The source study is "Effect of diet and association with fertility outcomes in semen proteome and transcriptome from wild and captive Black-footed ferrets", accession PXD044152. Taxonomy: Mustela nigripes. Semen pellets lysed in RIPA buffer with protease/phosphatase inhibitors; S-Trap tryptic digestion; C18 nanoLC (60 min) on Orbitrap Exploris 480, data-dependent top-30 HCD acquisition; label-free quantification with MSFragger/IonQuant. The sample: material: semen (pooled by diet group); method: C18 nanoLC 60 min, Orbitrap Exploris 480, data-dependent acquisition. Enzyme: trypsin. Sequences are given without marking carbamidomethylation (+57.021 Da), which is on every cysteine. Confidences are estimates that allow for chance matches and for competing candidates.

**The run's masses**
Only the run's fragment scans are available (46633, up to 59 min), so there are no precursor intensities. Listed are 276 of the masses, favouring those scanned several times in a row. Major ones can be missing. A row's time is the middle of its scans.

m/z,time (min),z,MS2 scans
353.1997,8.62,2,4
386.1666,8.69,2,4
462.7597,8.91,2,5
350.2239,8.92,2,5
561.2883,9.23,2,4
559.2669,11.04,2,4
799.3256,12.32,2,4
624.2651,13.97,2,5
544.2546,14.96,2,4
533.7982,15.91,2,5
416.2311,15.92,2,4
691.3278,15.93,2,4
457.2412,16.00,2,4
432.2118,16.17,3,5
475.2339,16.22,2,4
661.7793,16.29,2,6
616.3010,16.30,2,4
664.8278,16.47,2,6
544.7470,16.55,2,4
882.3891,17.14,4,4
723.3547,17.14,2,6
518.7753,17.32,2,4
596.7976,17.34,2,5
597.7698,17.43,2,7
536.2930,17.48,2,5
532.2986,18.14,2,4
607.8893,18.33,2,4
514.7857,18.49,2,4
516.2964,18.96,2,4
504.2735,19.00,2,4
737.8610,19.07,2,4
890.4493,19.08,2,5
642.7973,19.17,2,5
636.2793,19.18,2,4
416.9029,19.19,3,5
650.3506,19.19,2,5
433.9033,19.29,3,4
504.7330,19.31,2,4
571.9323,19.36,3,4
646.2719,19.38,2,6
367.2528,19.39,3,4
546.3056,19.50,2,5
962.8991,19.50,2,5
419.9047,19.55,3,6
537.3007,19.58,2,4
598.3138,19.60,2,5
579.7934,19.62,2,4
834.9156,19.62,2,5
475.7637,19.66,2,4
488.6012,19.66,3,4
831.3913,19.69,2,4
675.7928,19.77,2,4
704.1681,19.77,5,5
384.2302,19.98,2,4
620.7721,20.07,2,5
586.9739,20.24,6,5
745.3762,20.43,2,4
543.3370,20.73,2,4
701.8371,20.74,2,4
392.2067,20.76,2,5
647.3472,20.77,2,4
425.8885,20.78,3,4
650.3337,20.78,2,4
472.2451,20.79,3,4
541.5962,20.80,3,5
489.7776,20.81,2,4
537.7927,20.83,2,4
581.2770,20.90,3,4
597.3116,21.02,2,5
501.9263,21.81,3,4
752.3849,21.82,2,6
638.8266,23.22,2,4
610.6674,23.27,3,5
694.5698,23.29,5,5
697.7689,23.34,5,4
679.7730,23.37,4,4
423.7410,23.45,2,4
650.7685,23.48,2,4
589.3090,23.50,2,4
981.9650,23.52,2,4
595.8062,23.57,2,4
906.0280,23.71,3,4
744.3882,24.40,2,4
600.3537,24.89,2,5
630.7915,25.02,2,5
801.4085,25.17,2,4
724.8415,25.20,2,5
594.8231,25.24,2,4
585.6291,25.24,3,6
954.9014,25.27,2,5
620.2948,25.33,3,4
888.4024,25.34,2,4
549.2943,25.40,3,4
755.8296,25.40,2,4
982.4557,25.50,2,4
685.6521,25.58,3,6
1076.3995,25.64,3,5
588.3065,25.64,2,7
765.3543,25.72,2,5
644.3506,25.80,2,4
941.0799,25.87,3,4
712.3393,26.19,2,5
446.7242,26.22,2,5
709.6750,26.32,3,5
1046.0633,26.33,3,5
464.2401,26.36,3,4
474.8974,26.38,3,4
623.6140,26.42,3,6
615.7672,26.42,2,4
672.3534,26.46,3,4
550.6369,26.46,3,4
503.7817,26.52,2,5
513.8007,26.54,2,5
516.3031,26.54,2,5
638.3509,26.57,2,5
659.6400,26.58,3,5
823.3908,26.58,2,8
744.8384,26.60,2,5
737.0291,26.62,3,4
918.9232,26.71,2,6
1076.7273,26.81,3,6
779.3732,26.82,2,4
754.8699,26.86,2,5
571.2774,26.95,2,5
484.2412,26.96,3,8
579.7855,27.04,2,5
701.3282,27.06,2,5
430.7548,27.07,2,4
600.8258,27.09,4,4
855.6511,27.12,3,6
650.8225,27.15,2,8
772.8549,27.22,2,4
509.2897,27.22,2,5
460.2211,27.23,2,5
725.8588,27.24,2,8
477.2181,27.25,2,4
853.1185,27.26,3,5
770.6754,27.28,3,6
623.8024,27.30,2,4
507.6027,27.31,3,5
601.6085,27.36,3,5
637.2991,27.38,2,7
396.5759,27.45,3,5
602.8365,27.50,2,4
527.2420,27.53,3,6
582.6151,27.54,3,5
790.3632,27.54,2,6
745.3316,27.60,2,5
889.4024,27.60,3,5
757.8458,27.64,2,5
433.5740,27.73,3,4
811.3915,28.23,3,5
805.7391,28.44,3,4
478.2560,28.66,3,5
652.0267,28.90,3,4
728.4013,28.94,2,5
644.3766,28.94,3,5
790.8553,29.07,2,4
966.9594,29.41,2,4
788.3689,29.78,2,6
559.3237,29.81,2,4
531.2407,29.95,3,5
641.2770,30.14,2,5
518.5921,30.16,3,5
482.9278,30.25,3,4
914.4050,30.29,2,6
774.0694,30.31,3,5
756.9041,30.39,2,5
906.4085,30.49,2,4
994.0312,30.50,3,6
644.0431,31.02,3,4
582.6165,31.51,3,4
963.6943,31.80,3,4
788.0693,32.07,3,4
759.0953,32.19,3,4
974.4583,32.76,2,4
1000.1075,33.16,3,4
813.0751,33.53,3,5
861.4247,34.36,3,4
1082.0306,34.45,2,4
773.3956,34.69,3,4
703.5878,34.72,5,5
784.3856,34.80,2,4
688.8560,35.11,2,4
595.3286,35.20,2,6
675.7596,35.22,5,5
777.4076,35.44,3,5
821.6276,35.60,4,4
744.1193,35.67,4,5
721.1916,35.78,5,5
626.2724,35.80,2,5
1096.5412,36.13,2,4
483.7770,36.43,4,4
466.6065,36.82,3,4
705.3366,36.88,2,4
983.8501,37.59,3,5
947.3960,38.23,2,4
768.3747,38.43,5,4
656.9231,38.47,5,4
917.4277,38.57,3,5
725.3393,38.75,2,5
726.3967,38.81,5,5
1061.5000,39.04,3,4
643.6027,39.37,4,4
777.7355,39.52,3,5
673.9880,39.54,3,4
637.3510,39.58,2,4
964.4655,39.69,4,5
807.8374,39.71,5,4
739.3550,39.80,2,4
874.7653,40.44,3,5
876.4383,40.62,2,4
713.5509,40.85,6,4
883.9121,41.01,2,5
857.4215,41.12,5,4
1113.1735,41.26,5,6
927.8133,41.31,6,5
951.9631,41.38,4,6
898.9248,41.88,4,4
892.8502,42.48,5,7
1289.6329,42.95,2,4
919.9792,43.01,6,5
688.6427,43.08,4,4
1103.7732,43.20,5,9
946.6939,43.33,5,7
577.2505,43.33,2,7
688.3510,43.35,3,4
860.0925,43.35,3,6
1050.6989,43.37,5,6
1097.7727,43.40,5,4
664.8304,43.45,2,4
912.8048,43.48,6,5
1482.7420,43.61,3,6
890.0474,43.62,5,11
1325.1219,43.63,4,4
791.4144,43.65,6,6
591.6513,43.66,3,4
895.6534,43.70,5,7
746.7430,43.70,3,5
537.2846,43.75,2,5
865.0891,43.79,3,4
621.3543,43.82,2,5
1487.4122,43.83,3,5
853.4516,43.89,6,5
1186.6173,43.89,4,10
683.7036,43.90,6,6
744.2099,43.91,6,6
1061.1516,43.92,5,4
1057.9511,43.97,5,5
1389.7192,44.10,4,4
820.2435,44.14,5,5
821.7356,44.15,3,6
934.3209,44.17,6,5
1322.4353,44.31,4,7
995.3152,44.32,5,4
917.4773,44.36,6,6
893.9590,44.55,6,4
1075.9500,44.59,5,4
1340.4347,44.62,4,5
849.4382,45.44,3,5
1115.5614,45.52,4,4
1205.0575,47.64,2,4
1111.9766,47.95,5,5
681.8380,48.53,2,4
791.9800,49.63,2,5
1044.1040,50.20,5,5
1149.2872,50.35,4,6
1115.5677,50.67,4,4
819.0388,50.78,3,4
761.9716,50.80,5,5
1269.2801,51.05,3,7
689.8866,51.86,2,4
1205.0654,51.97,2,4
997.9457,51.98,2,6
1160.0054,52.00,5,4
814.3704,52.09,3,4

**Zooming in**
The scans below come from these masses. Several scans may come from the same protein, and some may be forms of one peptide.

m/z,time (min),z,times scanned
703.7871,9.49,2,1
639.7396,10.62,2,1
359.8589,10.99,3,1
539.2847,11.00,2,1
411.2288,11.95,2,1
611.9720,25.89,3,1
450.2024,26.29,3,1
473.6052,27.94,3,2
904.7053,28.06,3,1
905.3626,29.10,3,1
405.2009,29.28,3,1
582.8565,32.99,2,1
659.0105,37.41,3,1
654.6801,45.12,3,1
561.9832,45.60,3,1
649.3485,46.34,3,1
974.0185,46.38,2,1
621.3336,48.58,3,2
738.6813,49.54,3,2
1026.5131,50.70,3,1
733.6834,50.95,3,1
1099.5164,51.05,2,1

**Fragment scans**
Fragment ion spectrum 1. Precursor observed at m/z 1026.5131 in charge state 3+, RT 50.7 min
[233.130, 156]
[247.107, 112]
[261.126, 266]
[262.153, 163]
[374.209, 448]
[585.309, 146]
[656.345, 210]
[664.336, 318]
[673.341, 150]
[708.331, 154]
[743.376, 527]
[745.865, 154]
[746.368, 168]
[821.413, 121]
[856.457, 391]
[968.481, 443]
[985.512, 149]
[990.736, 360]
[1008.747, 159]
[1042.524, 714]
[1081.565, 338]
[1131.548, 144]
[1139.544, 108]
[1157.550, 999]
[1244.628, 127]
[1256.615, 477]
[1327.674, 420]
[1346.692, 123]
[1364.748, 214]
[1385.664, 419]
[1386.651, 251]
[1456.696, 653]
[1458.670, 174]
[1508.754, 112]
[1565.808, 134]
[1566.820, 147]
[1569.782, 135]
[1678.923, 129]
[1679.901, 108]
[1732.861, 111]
Match: IPFSTFQFLYTYIAEVDGEISASHVSR 99%
Explained peaks: {"y2": 262.153, "y5": 585.309, "y6": 656.345, "PFSTFQ internal": 708.331, "y7": 743.376, "b7": 821.413, "y8": 856.457, "b8": 968.481, "y9": 985.512, "y10": 1042.524, "b9": 1081.565, "y11-H2O": 1139.544, "y11": 1157.550, "b10": 1244.628, "y12": 1256.615, "b11-H2O": 1327.674, "y13": 1385.664, "y14": 1456.696, "b12": 1508.754, "y15": 1569.782, "y16": 1732.861}

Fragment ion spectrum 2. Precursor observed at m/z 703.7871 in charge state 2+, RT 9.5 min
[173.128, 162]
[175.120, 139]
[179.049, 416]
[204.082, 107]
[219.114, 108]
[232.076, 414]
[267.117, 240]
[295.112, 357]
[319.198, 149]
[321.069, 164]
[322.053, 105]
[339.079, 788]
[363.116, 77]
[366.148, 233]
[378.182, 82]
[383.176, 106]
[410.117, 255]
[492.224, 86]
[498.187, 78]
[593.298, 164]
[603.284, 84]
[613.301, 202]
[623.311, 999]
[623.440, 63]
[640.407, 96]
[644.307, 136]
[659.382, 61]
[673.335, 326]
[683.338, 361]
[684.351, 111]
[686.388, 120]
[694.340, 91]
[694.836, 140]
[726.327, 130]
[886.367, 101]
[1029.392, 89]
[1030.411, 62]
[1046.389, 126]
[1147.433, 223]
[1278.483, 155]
Match: KMTCCSFNCAK 90%
Explained peaks: {"y3": 378.182, "y4": 492.224, "y6": 726.327, "y7": 886.367, "b8": 1029.392, "y8": 1046.389, "y9": 1147.433, "y10": 1278.483}

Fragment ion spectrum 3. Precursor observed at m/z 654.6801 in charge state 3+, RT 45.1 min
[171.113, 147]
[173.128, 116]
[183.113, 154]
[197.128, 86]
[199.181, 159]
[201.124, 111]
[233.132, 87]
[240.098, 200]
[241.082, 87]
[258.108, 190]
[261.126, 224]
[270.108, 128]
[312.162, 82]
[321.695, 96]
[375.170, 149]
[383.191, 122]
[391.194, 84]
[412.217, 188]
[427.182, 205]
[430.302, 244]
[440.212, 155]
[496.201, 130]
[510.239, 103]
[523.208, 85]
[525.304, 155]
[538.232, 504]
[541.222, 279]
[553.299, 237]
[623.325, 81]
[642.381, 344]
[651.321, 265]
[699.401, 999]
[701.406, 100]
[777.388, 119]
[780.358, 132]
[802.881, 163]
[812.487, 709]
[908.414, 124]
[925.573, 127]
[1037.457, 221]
Match: M(ox)LNYIEQEIIGPDGLIK 99%
Explained peaks: {"IG internal": 171.113, "b2-CH4SO": 197.128, "a2": 233.132, "EQ-H2O internal": 240.098, "EQ internal": 258.108, "b2": 261.126, "GPD internal": 270.108, "y6^2": 321.695, "b3": 375.170, "IGPD internal": 383.191, "LNY internal": 391.194, "y4": 430.302, "a4": 510.239, "b4": 538.232, "a5": 623.325, "y6": 642.381, "b5": 651.321, "y7": 699.401, "b6": 780.358, "y8": 812.487, "b7": 908.414, "y9": 925.573, "b8": 1037.457}

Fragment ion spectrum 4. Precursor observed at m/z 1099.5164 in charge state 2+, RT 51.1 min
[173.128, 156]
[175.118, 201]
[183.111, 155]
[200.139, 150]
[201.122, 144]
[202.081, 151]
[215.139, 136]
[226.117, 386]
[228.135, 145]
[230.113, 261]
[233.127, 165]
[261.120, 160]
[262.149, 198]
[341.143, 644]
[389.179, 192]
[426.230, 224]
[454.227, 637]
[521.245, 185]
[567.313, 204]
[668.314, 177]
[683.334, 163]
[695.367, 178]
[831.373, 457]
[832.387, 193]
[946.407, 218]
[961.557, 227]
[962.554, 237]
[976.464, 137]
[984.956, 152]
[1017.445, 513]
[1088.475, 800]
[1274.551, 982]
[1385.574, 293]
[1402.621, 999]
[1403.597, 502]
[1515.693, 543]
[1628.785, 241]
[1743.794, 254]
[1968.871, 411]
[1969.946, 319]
Match: TQPQDLIQWAADYFGAMSR 99%
Explained peaks: {"y1": 175.118, "QP internal": 226.117, "b2": 230.113, "y2": 262.149, "PQD internal": 341.143, "PQDL internal": 454.227, "y5": 521.245, "PQDLI internal": 567.313, "y6": 668.314, "b6": 683.334, "PQDLIQ internal": 695.367, "y7": 831.373, "y8": 946.407, "y17-NH3^2": 976.464, "y17^2": 984.956, "y9": 1017.445, "y10": 1088.475, "y11": 1274.551, "y12-NH3": 1385.574, "y12": 1402.621, "y13": 1515.693, "y14": 1628.785, "y15": 1743.794}

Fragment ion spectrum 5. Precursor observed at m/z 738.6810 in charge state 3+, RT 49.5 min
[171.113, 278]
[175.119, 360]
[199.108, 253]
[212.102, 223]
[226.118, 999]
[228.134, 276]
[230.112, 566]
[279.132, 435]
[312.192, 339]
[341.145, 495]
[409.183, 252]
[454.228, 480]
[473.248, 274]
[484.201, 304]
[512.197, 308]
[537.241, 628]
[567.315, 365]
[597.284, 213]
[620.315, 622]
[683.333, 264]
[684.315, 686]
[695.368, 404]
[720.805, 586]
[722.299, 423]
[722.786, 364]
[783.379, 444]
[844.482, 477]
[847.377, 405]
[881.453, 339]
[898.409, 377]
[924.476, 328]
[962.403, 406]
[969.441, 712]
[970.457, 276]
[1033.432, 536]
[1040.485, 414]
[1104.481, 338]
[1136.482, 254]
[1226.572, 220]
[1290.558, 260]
Relative to scan 4, the neutral mass is about 16.00 Da heavier. Recurring here: that scan's b2, b6 and y1. Shifted by that mass: scan 4's y5 to 537.241, y6 to 684.315, y7 to 847.377, y8 to 962.403, y9 to 1033.432.
Match: TQPQDLIQWAADYFGAM(ox)SR 99%
Explained peaks: {"y1": 175.119, "b2-H2O": 212.102, "b2": 230.112, "PQD internal": 341.145, "y3": 409.183, "PQDL internal": 454.228, "y5-CH4SO": 473.248, "y5": 537.241, "PQDLI internal": 567.315, "y6-CH4SO": 620.315, "b6": 683.333, "y6": 684.315, "PQDLIQ internal": 695.368, "y7-CH4SO": 783.379, "y7": 847.377, "y8-CH4SO": 898.409, "b8": 924.476, "y8": 962.403, "y9-CH4SO": 969.441, "y9": 1033.432, "y10": 1104.481, "y11": 1290.558}

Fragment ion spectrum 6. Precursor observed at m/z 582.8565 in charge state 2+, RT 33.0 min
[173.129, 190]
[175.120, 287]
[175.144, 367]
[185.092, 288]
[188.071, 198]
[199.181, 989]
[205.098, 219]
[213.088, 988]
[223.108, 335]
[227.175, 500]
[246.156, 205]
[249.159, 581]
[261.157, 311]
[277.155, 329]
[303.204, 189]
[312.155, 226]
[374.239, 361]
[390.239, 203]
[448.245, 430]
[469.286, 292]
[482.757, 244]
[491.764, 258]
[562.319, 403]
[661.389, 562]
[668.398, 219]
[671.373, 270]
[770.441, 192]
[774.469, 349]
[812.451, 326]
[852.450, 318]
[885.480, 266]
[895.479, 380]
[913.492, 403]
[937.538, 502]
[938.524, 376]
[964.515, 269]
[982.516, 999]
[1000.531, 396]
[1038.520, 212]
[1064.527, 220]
Match: LLYIVSTINK with an M+1 precursor 99%
Explained peaks: {"a2": 199.181, "b2": 227.175, "y2": 261.157, "y3": 374.239, "b3": 390.239, "y5": 562.319, "y6": 661.389, "y7": 774.469, "y8": 937.538}

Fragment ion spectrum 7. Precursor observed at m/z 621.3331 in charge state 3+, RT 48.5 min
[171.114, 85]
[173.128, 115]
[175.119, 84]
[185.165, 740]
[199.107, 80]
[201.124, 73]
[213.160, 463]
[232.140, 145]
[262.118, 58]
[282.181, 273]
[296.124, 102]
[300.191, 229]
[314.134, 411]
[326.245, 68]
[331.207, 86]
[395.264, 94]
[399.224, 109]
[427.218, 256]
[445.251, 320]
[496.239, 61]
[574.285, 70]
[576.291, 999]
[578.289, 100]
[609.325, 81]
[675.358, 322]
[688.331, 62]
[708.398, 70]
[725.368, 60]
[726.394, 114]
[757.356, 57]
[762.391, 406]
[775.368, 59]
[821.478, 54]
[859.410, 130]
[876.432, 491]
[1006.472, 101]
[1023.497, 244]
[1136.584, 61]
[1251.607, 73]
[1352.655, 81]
Match: VLSLPTDLFNSVMNVGR 99%
Explained peaks: {"PT-CO internal": 171.114, "LS-CO internal": 173.128, "y1": 175.119, "a2": 185.165, "PT internal": 199.107, "LS internal": 201.124, "b2": 213.160, "y2": 232.140, "FN internal": 262.118, "b3-H2O": 282.181, "PTD-H2O internal": 296.124, "b3": 300.191, "PTD internal": 314.134, "y3": 331.207, "b4-H2O": 395.264, "SLPT internal": 399.224, "LPTD internal": 427.218, "y4": 445.251, "PTDLF internal": 574.285, "y5": 576.291, "y6": 675.358, "PTDLFN internal": 688.331, "b7-H2O": 708.398, "y13^2": 725.368, "b7": 726.394, "y7": 762.391, "b8-H2O": 821.478, "y8-NH3": 859.410, "y8": 876.432, "y9-NH3": 1006.472, "y9": 1023.497, "y10": 1136.584, "y11": 1251.607, "y12": 1352.655}

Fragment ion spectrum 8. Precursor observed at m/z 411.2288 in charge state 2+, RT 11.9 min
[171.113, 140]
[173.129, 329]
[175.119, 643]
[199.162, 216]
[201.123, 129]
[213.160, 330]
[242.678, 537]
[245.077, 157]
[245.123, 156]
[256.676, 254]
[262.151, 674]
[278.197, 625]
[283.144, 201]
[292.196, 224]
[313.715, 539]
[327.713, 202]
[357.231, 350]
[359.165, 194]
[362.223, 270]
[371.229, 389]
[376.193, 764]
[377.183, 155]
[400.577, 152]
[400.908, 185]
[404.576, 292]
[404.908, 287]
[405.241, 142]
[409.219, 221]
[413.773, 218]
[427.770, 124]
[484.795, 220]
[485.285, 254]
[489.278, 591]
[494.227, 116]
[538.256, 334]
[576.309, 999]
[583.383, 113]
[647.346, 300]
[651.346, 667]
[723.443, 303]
Match: AVIEYAR 99%
Explained peaks: {"b2": 171.113, "y1": 175.119, "y3": 409.219, "b6": 647.346, "y5": 651.346}

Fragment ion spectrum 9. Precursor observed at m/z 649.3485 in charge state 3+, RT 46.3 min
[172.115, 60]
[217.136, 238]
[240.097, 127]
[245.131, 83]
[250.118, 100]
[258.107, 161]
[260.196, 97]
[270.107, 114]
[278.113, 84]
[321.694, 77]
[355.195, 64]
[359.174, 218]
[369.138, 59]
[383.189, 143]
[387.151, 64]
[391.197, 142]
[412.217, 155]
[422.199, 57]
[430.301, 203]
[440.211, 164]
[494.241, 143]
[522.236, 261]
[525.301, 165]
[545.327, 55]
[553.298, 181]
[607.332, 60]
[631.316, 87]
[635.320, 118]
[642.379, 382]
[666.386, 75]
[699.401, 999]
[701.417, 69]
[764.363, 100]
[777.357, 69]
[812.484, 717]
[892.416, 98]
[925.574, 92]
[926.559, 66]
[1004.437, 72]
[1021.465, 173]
Compared with scan 3, this peptide measures about 15.99 Da lighter. Shared peaks include scan 3's y4, y6, y6^2, y7, y8 and y9. Shifted by that mass: scan 3's b2 to 245.131, b3 to 359.174, b4 to 522.236, b5 to 635.320, b6 to 764.363.
Match: MLNYIEQEIIGPDGLIK 99%
Explained peaks: {"a2": 217.136, "EQ-H2O internal": 240.097, "b2": 245.131, "NY-CO internal": 250.118, "EQ internal": 258.107, "y2": 260.196, "GPD internal": 270.107, "NY internal": 278.113, "y6^2": 321.694, "b3": 359.174, "EQE-H2O internal": 369.138, "IGPD internal": 383.189, "EQE internal": 387.151, "LNY internal": 391.197, "y4": 430.301, "a4": 494.241, "b4": 522.236, "y5": 545.327, "b5": 635.320, "y6": 642.379, "y7": 699.401, "b6": 764.363, "y8": 812.484, "b7": 892.416, "y9": 925.574, "b8-NH3": 1004.437, "b8": 1021.465}

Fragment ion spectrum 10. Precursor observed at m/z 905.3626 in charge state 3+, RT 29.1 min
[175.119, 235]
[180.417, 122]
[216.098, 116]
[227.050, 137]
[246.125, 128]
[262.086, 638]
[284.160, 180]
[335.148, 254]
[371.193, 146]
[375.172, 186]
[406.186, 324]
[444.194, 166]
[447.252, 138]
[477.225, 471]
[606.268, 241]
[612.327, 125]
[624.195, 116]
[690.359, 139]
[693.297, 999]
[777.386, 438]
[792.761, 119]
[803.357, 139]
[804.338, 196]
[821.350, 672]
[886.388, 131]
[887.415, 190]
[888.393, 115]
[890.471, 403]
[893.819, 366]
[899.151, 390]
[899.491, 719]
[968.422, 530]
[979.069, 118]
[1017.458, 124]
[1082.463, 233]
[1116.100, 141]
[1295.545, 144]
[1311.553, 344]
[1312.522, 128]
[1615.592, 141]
Match: TCISFNYGGCAGNN(deam)NNFQSEAACR with an M+1 precursor 40%; TCISFNYGGCAGNNN(deam)NFQSEAACR with an M+1 precursor 25%; TCISFNYGGCAGN(deam)NNNFQSEAACR with an M+1 precursor 15%; another sequence or form 20%
Explained peaks (top candidate): {"y1": 175.119, "QS internal": 216.098, "b2": 262.086, "y2": 335.148, "b3": 375.172, "y3": 406.186, "b4-H2O": 444.194, "y4": 477.225, "y5": 606.268, "y6": 693.297, "y7-H2O": 803.357, "y7-NH3": 804.338, "y7": 821.350, "b7": 886.388, "y8": 968.422, "y9": 1082.463, "y11": 1311.553}

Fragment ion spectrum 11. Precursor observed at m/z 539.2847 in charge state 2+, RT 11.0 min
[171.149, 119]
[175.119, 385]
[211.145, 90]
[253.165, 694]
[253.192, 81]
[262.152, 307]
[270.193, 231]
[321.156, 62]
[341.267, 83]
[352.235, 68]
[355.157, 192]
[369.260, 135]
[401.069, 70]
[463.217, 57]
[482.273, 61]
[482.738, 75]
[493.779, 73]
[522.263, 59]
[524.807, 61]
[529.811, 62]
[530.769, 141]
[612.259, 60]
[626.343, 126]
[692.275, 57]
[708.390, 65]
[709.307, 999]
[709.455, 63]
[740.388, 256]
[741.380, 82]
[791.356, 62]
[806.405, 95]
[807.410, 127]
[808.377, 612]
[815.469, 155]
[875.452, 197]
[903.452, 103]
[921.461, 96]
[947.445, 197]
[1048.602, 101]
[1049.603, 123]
Match: IRVPCNYR 99%
Explained peaks: {"y1": 175.119, "b2-NH3": 253.165, "b2": 270.193, "y2-NH3": 321.156, "a3": 341.267, "b3-NH3": 352.235, "y5^2": 355.157, "b3": 369.260, "y7^2": 482.738, "parent-NH3^2": 530.769, "y4": 612.259, "b5": 626.343, "y5-NH3": 692.275, "y5": 709.307, "b6": 740.388, "y6-NH3": 791.356, "y6": 808.377, "a7": 875.452, "b7": 903.452, "y7-NH3": 947.445}

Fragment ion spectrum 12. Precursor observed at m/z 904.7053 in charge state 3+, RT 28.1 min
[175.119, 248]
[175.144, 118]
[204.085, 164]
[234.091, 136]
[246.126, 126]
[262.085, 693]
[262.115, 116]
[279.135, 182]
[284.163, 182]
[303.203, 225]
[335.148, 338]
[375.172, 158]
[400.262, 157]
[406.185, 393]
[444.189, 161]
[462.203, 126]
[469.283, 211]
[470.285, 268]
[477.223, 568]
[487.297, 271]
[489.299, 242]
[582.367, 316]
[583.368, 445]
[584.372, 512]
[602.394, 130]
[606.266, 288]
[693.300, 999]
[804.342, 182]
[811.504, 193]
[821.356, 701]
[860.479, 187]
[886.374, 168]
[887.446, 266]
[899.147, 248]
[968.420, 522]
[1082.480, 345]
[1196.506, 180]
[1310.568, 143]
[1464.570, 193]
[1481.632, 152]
Match: TCISFNYGGCAGNNNNFQSEAACR 99%
Explained peaks: {"y1": 175.119, "a2": 234.091, "b2": 262.085, "y2": 335.148, "b3": 375.172, "y3": 406.185, "b4-H2O": 444.189, "b4": 462.203, "y4": 477.223, "y5": 606.266, "y6": 693.300, "y7-NH3": 804.342, "y7": 821.356, "b7": 886.374, "y8": 968.420, "y9": 1082.480, "y10": 1196.506, "y11": 1310.568, "y13-NH3": 1464.570, "y13": 1481.632}

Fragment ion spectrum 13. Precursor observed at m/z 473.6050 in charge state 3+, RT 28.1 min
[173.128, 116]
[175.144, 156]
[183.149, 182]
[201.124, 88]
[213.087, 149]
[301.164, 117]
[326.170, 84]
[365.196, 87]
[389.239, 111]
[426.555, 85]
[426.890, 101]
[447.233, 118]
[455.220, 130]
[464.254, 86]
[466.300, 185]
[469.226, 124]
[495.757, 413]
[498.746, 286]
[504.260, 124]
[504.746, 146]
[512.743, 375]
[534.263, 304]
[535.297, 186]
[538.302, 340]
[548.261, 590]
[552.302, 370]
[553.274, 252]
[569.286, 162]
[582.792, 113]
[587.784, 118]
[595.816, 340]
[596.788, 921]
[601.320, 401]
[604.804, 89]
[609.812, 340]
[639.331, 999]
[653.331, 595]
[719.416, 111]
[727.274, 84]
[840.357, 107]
Match: LNHVAIAVPDLEK 90%
Explained peaks: {"y5^2": 301.164, "b3": 365.196, "y3": 389.239, "b4-NH3": 447.233, "b4": 464.254, "y4": 504.260, "b5": 535.297, "y5": 601.320, "b7": 719.416}

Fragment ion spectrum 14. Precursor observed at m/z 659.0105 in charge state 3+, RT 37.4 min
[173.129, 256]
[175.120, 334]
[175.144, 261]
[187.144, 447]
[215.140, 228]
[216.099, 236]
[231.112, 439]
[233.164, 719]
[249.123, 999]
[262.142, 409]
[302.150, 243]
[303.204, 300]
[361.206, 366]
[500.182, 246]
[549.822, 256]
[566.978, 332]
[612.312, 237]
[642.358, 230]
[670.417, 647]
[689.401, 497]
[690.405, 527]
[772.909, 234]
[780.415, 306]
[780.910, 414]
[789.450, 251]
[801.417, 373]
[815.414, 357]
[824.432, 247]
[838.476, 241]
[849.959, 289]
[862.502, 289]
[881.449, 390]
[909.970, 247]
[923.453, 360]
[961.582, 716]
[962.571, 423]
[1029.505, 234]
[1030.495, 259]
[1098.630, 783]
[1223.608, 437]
Match: EFPGFLENQKDPLVVDK 90%
Explained peaks: {"a2": 249.123, "y2": 262.142, "FPG internal": 302.150, "y3": 361.206, "y6": 670.417, "y13^2": 772.909, "y14^2": 801.417, "y15^2": 849.959}

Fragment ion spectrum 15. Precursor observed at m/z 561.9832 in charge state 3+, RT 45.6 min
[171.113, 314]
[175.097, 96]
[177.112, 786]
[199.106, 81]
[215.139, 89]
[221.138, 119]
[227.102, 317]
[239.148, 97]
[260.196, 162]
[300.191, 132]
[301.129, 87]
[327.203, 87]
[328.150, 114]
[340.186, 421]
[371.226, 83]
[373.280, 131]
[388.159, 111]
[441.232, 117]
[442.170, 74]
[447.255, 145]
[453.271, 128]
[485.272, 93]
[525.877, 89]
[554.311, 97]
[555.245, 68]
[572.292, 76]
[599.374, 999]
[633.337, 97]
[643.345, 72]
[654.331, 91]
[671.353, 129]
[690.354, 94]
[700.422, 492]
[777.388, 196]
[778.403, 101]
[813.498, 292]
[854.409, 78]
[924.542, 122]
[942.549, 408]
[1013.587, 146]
Match: VALSNWAELTPELLK 99%
Explained peaks: {"b2": 171.113, "TP internal": 199.106, "LT internal": 215.139, "PE internal": 227.102, "y2": 260.196, "y5^2": 300.191, "NW internal": 301.129, "TPE internal": 328.150, "PEL internal": 340.186, "b4": 371.226, "y3": 373.280, "SNW internal": 388.159, "ELTP internal": 441.232, "PELL internal": 453.271, "b5": 485.272, "y5": 599.374, "b6": 671.353, "y6": 700.422, "y7": 813.498, "b8-NH3": 854.409, "y8-H2O": 924.542, "y8": 942.549, "y9": 1013.587}

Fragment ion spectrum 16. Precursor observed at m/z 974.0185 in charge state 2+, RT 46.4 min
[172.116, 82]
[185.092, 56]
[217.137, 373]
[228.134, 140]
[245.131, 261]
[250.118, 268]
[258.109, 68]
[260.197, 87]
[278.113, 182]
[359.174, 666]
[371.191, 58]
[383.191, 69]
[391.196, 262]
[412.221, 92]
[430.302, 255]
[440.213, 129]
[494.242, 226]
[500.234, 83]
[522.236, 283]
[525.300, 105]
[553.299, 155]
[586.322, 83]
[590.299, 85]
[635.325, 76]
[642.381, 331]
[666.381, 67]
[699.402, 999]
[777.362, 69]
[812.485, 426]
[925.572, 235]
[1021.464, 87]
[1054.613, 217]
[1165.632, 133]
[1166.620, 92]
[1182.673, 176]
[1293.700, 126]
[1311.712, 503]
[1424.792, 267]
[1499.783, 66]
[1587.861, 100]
Match: MLNYIEQEIIGPDGLIK with an M+1 precursor 99%
Explained peaks: {"a2": 217.137, "LN internal": 228.134, "b2": 245.131, "NY-CO internal": 250.118, "EQ internal": 258.109, "y2": 260.197, "NY internal": 278.113, "b3": 359.174, "IEQ internal": 371.191, "IGPD internal": 383.191, "LNY internal": 391.196, "y4": 430.302, "a4": 494.242, "IEQE internal": 500.234, "b4": 522.236, "b5": 635.325, "y6": 642.381, "y7": 699.402, "y8": 812.485, "y9": 925.572, "b8": 1021.464, "y10": 1054.613, "y11": 1182.673, "y12-H2O": 1293.700, "y12": 1311.712, "y13": 1424.792, "y14": 1587.861}

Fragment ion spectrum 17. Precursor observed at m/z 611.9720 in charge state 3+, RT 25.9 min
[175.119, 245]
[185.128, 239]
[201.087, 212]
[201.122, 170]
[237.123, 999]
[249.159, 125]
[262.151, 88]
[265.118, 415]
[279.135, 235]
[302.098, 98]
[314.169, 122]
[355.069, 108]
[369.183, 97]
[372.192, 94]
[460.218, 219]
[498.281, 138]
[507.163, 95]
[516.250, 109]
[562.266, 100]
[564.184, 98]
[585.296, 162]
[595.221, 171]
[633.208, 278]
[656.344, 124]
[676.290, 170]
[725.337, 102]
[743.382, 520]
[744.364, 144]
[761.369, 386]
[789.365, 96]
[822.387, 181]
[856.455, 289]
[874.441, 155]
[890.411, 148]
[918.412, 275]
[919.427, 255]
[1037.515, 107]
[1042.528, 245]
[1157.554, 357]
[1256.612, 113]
Compared with scan 1, the neutral mass is about 1243.62 Da lighter. Recurring here: that scan's y2, y6, y7, y8, y10, y11 and y12.
Match: TYIAEVDGEISASHVSR 99%
Explained peaks: {"y1": 175.119, "IA internal": 185.128, "AE internal": 201.087, "IS internal": 201.122, "a2": 237.123, "y2": 262.151, "b2": 265.118, "DGE internal": 302.098, "IAE internal": 314.169, "y7^2": 372.192, "y4": 498.281, "y6": 656.344, "y7": 743.382, "y8": 856.455, "y10": 1042.528, "y11": 1157.554, "y12": 1256.612}

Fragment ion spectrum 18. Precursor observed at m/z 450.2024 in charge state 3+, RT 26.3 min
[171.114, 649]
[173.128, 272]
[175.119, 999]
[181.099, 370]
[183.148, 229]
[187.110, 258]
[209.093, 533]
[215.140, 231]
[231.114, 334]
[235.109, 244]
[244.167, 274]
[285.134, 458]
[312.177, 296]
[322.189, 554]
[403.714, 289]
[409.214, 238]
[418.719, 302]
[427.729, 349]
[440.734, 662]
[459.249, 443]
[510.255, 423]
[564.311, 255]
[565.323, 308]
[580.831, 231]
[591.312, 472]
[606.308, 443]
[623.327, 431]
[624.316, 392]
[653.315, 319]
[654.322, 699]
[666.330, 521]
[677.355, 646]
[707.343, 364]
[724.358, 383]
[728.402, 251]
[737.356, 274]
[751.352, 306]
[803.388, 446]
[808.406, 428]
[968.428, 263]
Match: EPGPCMAFFHR 99%
Explained peaks: {"y1": 175.119, "b2-H2O": 209.093, "y2": 312.177, "y3": 459.249, "y4": 606.308, "y5": 677.355, "y6": 808.406, "y7": 968.428}

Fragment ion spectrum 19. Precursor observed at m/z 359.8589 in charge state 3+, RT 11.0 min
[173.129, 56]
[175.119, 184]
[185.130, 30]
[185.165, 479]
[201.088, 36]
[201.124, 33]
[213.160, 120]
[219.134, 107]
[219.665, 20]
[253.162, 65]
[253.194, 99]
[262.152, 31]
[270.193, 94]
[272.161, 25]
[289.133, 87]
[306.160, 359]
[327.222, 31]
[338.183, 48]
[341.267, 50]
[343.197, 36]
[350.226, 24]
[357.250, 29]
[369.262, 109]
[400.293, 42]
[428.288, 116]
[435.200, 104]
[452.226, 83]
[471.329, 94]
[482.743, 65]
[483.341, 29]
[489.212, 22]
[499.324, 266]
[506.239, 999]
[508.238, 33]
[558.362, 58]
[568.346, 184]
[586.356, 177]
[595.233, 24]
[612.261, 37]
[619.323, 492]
The same neutral mass as scan 11, in a different charge state and at about the same time. Shared peaks include scan 11's b2, b3, y1, y4 and y7^2.
Match: IRVPCNYR 99%
Explained peaks: {"y1": 175.119, "b2": 270.193, "y2": 338.183, "a3": 341.267, "b3": 369.262, "y3-NH3": 435.200, "y3": 452.226, "y7^2": 482.743, "y4-NH3": 595.233, "y4": 612.261}

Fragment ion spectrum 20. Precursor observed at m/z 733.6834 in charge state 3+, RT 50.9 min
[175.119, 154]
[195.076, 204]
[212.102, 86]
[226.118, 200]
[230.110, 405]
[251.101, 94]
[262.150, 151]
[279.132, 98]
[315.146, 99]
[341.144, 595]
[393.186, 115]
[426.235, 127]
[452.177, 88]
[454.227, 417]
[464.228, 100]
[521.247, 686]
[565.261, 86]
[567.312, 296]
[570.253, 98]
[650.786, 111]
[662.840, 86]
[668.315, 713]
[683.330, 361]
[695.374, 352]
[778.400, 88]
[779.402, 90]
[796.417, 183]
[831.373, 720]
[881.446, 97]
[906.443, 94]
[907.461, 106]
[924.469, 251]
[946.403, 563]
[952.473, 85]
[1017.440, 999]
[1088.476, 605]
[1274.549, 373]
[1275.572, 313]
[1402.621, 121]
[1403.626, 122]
Match: TQPQDLIQWAADYFGAMSR with an M+1 precursor 99%
Explained peaks: {"y1": 175.119, "b2-H2O": 212.102, "QP internal": 226.118, "b2": 230.110, "y2": 262.150, "QW internal": 315.146, "PQD internal": 341.144, "y3": 393.186, "PQDL internal": 454.227, "y4": 464.228, "y5": 521.247, "PQDLI internal": 567.312, "b5": 570.253, "y6": 668.315, "b6": 683.330, "b7-H2O": 778.400, "b7-NH3": 779.402, "b7": 796.417, "y7": 831.373, "b8-NH3": 907.461, "b8": 924.469, "y8": 946.403, "y9": 1017.440, "y10": 1088.476, "y11": 1274.549, "y12": 1402.621, "y12 M+1": 1403.626}

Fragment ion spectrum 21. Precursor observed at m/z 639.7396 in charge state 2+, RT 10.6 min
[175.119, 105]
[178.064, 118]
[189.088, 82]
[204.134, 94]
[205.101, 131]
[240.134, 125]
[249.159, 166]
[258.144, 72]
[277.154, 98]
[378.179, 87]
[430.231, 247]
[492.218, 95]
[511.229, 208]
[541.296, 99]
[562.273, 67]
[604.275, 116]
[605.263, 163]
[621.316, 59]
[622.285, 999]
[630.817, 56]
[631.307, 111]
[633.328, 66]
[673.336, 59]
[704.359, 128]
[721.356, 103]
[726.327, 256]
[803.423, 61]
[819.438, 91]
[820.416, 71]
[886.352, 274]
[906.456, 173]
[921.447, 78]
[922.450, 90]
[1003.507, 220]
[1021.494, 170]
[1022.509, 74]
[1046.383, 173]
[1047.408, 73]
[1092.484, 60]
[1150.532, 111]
Compared with scan 2, the neutral mass is about 128.10 Da lighter. Recurring here: scan 2's y3, y4, y6, y7 and y8.
Match: MTCCSFNCAK 99%
Explained peaks: {"a2": 205.101, "y3": 378.179, "y4": 492.218, "y6": 726.327, "y7": 886.352, "y8": 1046.383}

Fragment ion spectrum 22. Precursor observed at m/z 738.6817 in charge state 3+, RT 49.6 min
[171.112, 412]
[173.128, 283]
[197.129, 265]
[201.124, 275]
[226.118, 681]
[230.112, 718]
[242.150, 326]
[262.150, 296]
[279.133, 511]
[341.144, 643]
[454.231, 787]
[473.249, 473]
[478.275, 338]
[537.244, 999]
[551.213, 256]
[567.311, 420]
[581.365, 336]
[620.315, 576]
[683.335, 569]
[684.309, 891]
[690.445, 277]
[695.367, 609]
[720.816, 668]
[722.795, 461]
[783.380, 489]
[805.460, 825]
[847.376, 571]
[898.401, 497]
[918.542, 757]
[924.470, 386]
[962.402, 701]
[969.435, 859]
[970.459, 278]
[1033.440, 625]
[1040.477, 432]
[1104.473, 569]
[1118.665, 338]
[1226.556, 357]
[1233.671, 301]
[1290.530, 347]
The same precursor as scan 5 and at about the same time. The peaks in common include that scan's b6, b8, y5, y6, y7, y8, y9 and y10.
Match: TQPQDLIQWAADYFGAM(ox)SR 99%
Explained peaks: {"b2": 230.112, "y2": 262.150, "PQD internal": 341.144, "PQDL internal": 454.231, "y5-CH4SO": 473.249, "y5": 537.244, "PQDLI internal": 567.311, "y6-CH4SO": 620.315, "b6": 683.335, "y6": 684.309, "PQDLIQ internal": 695.367, "y7-CH4SO": 783.380, "y7": 847.376, "y8-CH4SO": 898.401, "b8": 924.470, "y8": 962.402, "y9-CH4SO": 969.435, "y9": 1033.440, "y10-CH4SO": 1040.477, "y10": 1104.473, "y11-CH4SO": 1226.556}

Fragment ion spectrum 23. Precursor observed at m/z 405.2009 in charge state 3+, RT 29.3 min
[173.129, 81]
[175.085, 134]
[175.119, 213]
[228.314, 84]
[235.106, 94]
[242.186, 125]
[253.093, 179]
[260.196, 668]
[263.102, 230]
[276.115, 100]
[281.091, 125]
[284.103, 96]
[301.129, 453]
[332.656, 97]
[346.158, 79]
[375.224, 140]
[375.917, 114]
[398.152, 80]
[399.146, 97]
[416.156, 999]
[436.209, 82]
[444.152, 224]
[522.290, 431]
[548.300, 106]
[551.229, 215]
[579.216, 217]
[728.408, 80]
Match: YHDYIFDLK 99%
Explained peaks: {"FD-CO internal": 235.106, "y2-H2O": 242.186, "HD internal": 253.093, "y2": 260.196, "FD internal": 263.102, "b2": 301.129, "y3": 375.224, "b3": 416.156, "y4": 522.290, "b4": 579.216}

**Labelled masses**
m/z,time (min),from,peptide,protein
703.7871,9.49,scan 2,KMTCCSFNCAK,Eppin (A0A8U0ML32)
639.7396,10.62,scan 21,MTCCSFNCAK,Eppin (A0A8U0ML32)
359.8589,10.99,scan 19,IRVPCNYR,Eppin (A0A8U0ML32)
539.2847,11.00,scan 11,IRVPCNYR,Eppin (A0A8U0ML32)
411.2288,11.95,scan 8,AVIEYAR,HEXB
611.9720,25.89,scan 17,TYIAEVDGEISASHVSR,ROPN1
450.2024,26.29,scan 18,EPGPCMAFFHR,Eppin (A0A8U0ML32)
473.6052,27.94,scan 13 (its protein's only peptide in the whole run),LNHVAIAVPDLEK,MCEE (rests on one peptide)
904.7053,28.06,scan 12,TCISFNYGGCAGNNNNFQSEAACR,Eppin (A0A8U0ML32)
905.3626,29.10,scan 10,TCISFNYGGCAGNN(deam)NNFQSEAACR with an M+1 precursor (uncertain),Eppin (A0A8U0ML32)
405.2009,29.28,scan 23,YHDYIFDLK,HEXB
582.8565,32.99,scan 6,LLYIVSTINK with an M+1 precursor,HEXB
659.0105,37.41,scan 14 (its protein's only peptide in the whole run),EFPGFLENQKDPLVVDK,Protein S100-A10 (M3Z3T9) (rests on one peptide)
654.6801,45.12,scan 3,M(ox)LNYIEQEIIGPDGLIK,ROPN1
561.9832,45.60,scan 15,VALSNWAELTPELLK,ROPN1
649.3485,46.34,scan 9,MLNYIEQEIIGPDGLIK,ROPN1
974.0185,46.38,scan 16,MLNYIEQEIIGPDGLIK with an M+1 precursor,ROPN1
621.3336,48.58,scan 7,VLSLPTDLFNSVMNVGR,ROPN1
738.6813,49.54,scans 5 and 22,TQPQDLIQWAADYFGAM(ox)SR,ROPN1
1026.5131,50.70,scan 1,IPFSTFQFLYTYIAEVDGEISASHVSR,ROPN1
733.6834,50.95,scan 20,TQPQDLIQWAADYFGAMSR with an M+1 precursor,ROPN1
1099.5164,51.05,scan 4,TQPQDLIQWAADYFGAMSR,ROPN1

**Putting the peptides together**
- Scans 1, 3, 4, 5, 7, 9, 15, 16, 17, 20 and 22: 6 peptides of Rhophilin associated tail protein 1 (ROPN1, M3XZ13, Mustela putorius). These scans cover residues 28-46, 59-73, 96-112 and 156-199 of its 212 residues.
- Scans 2, 10, 11, 12, 18, 19 and 21: 5 peptides of Eppin (LOC101686149, A0A8U0ML32, Mustela putorius). These scans cover residues 83-93, 137-144, 158-168 and 202-225 of its 258 residues.
- Scans 6, 8 and 23: 3 peptides of Beta-hexosaminidase (HEXB, A0A8U0N4T7, Mustela putorius). These scans cover residues 75-83, 247-253 and 365-374 of its 527 residues.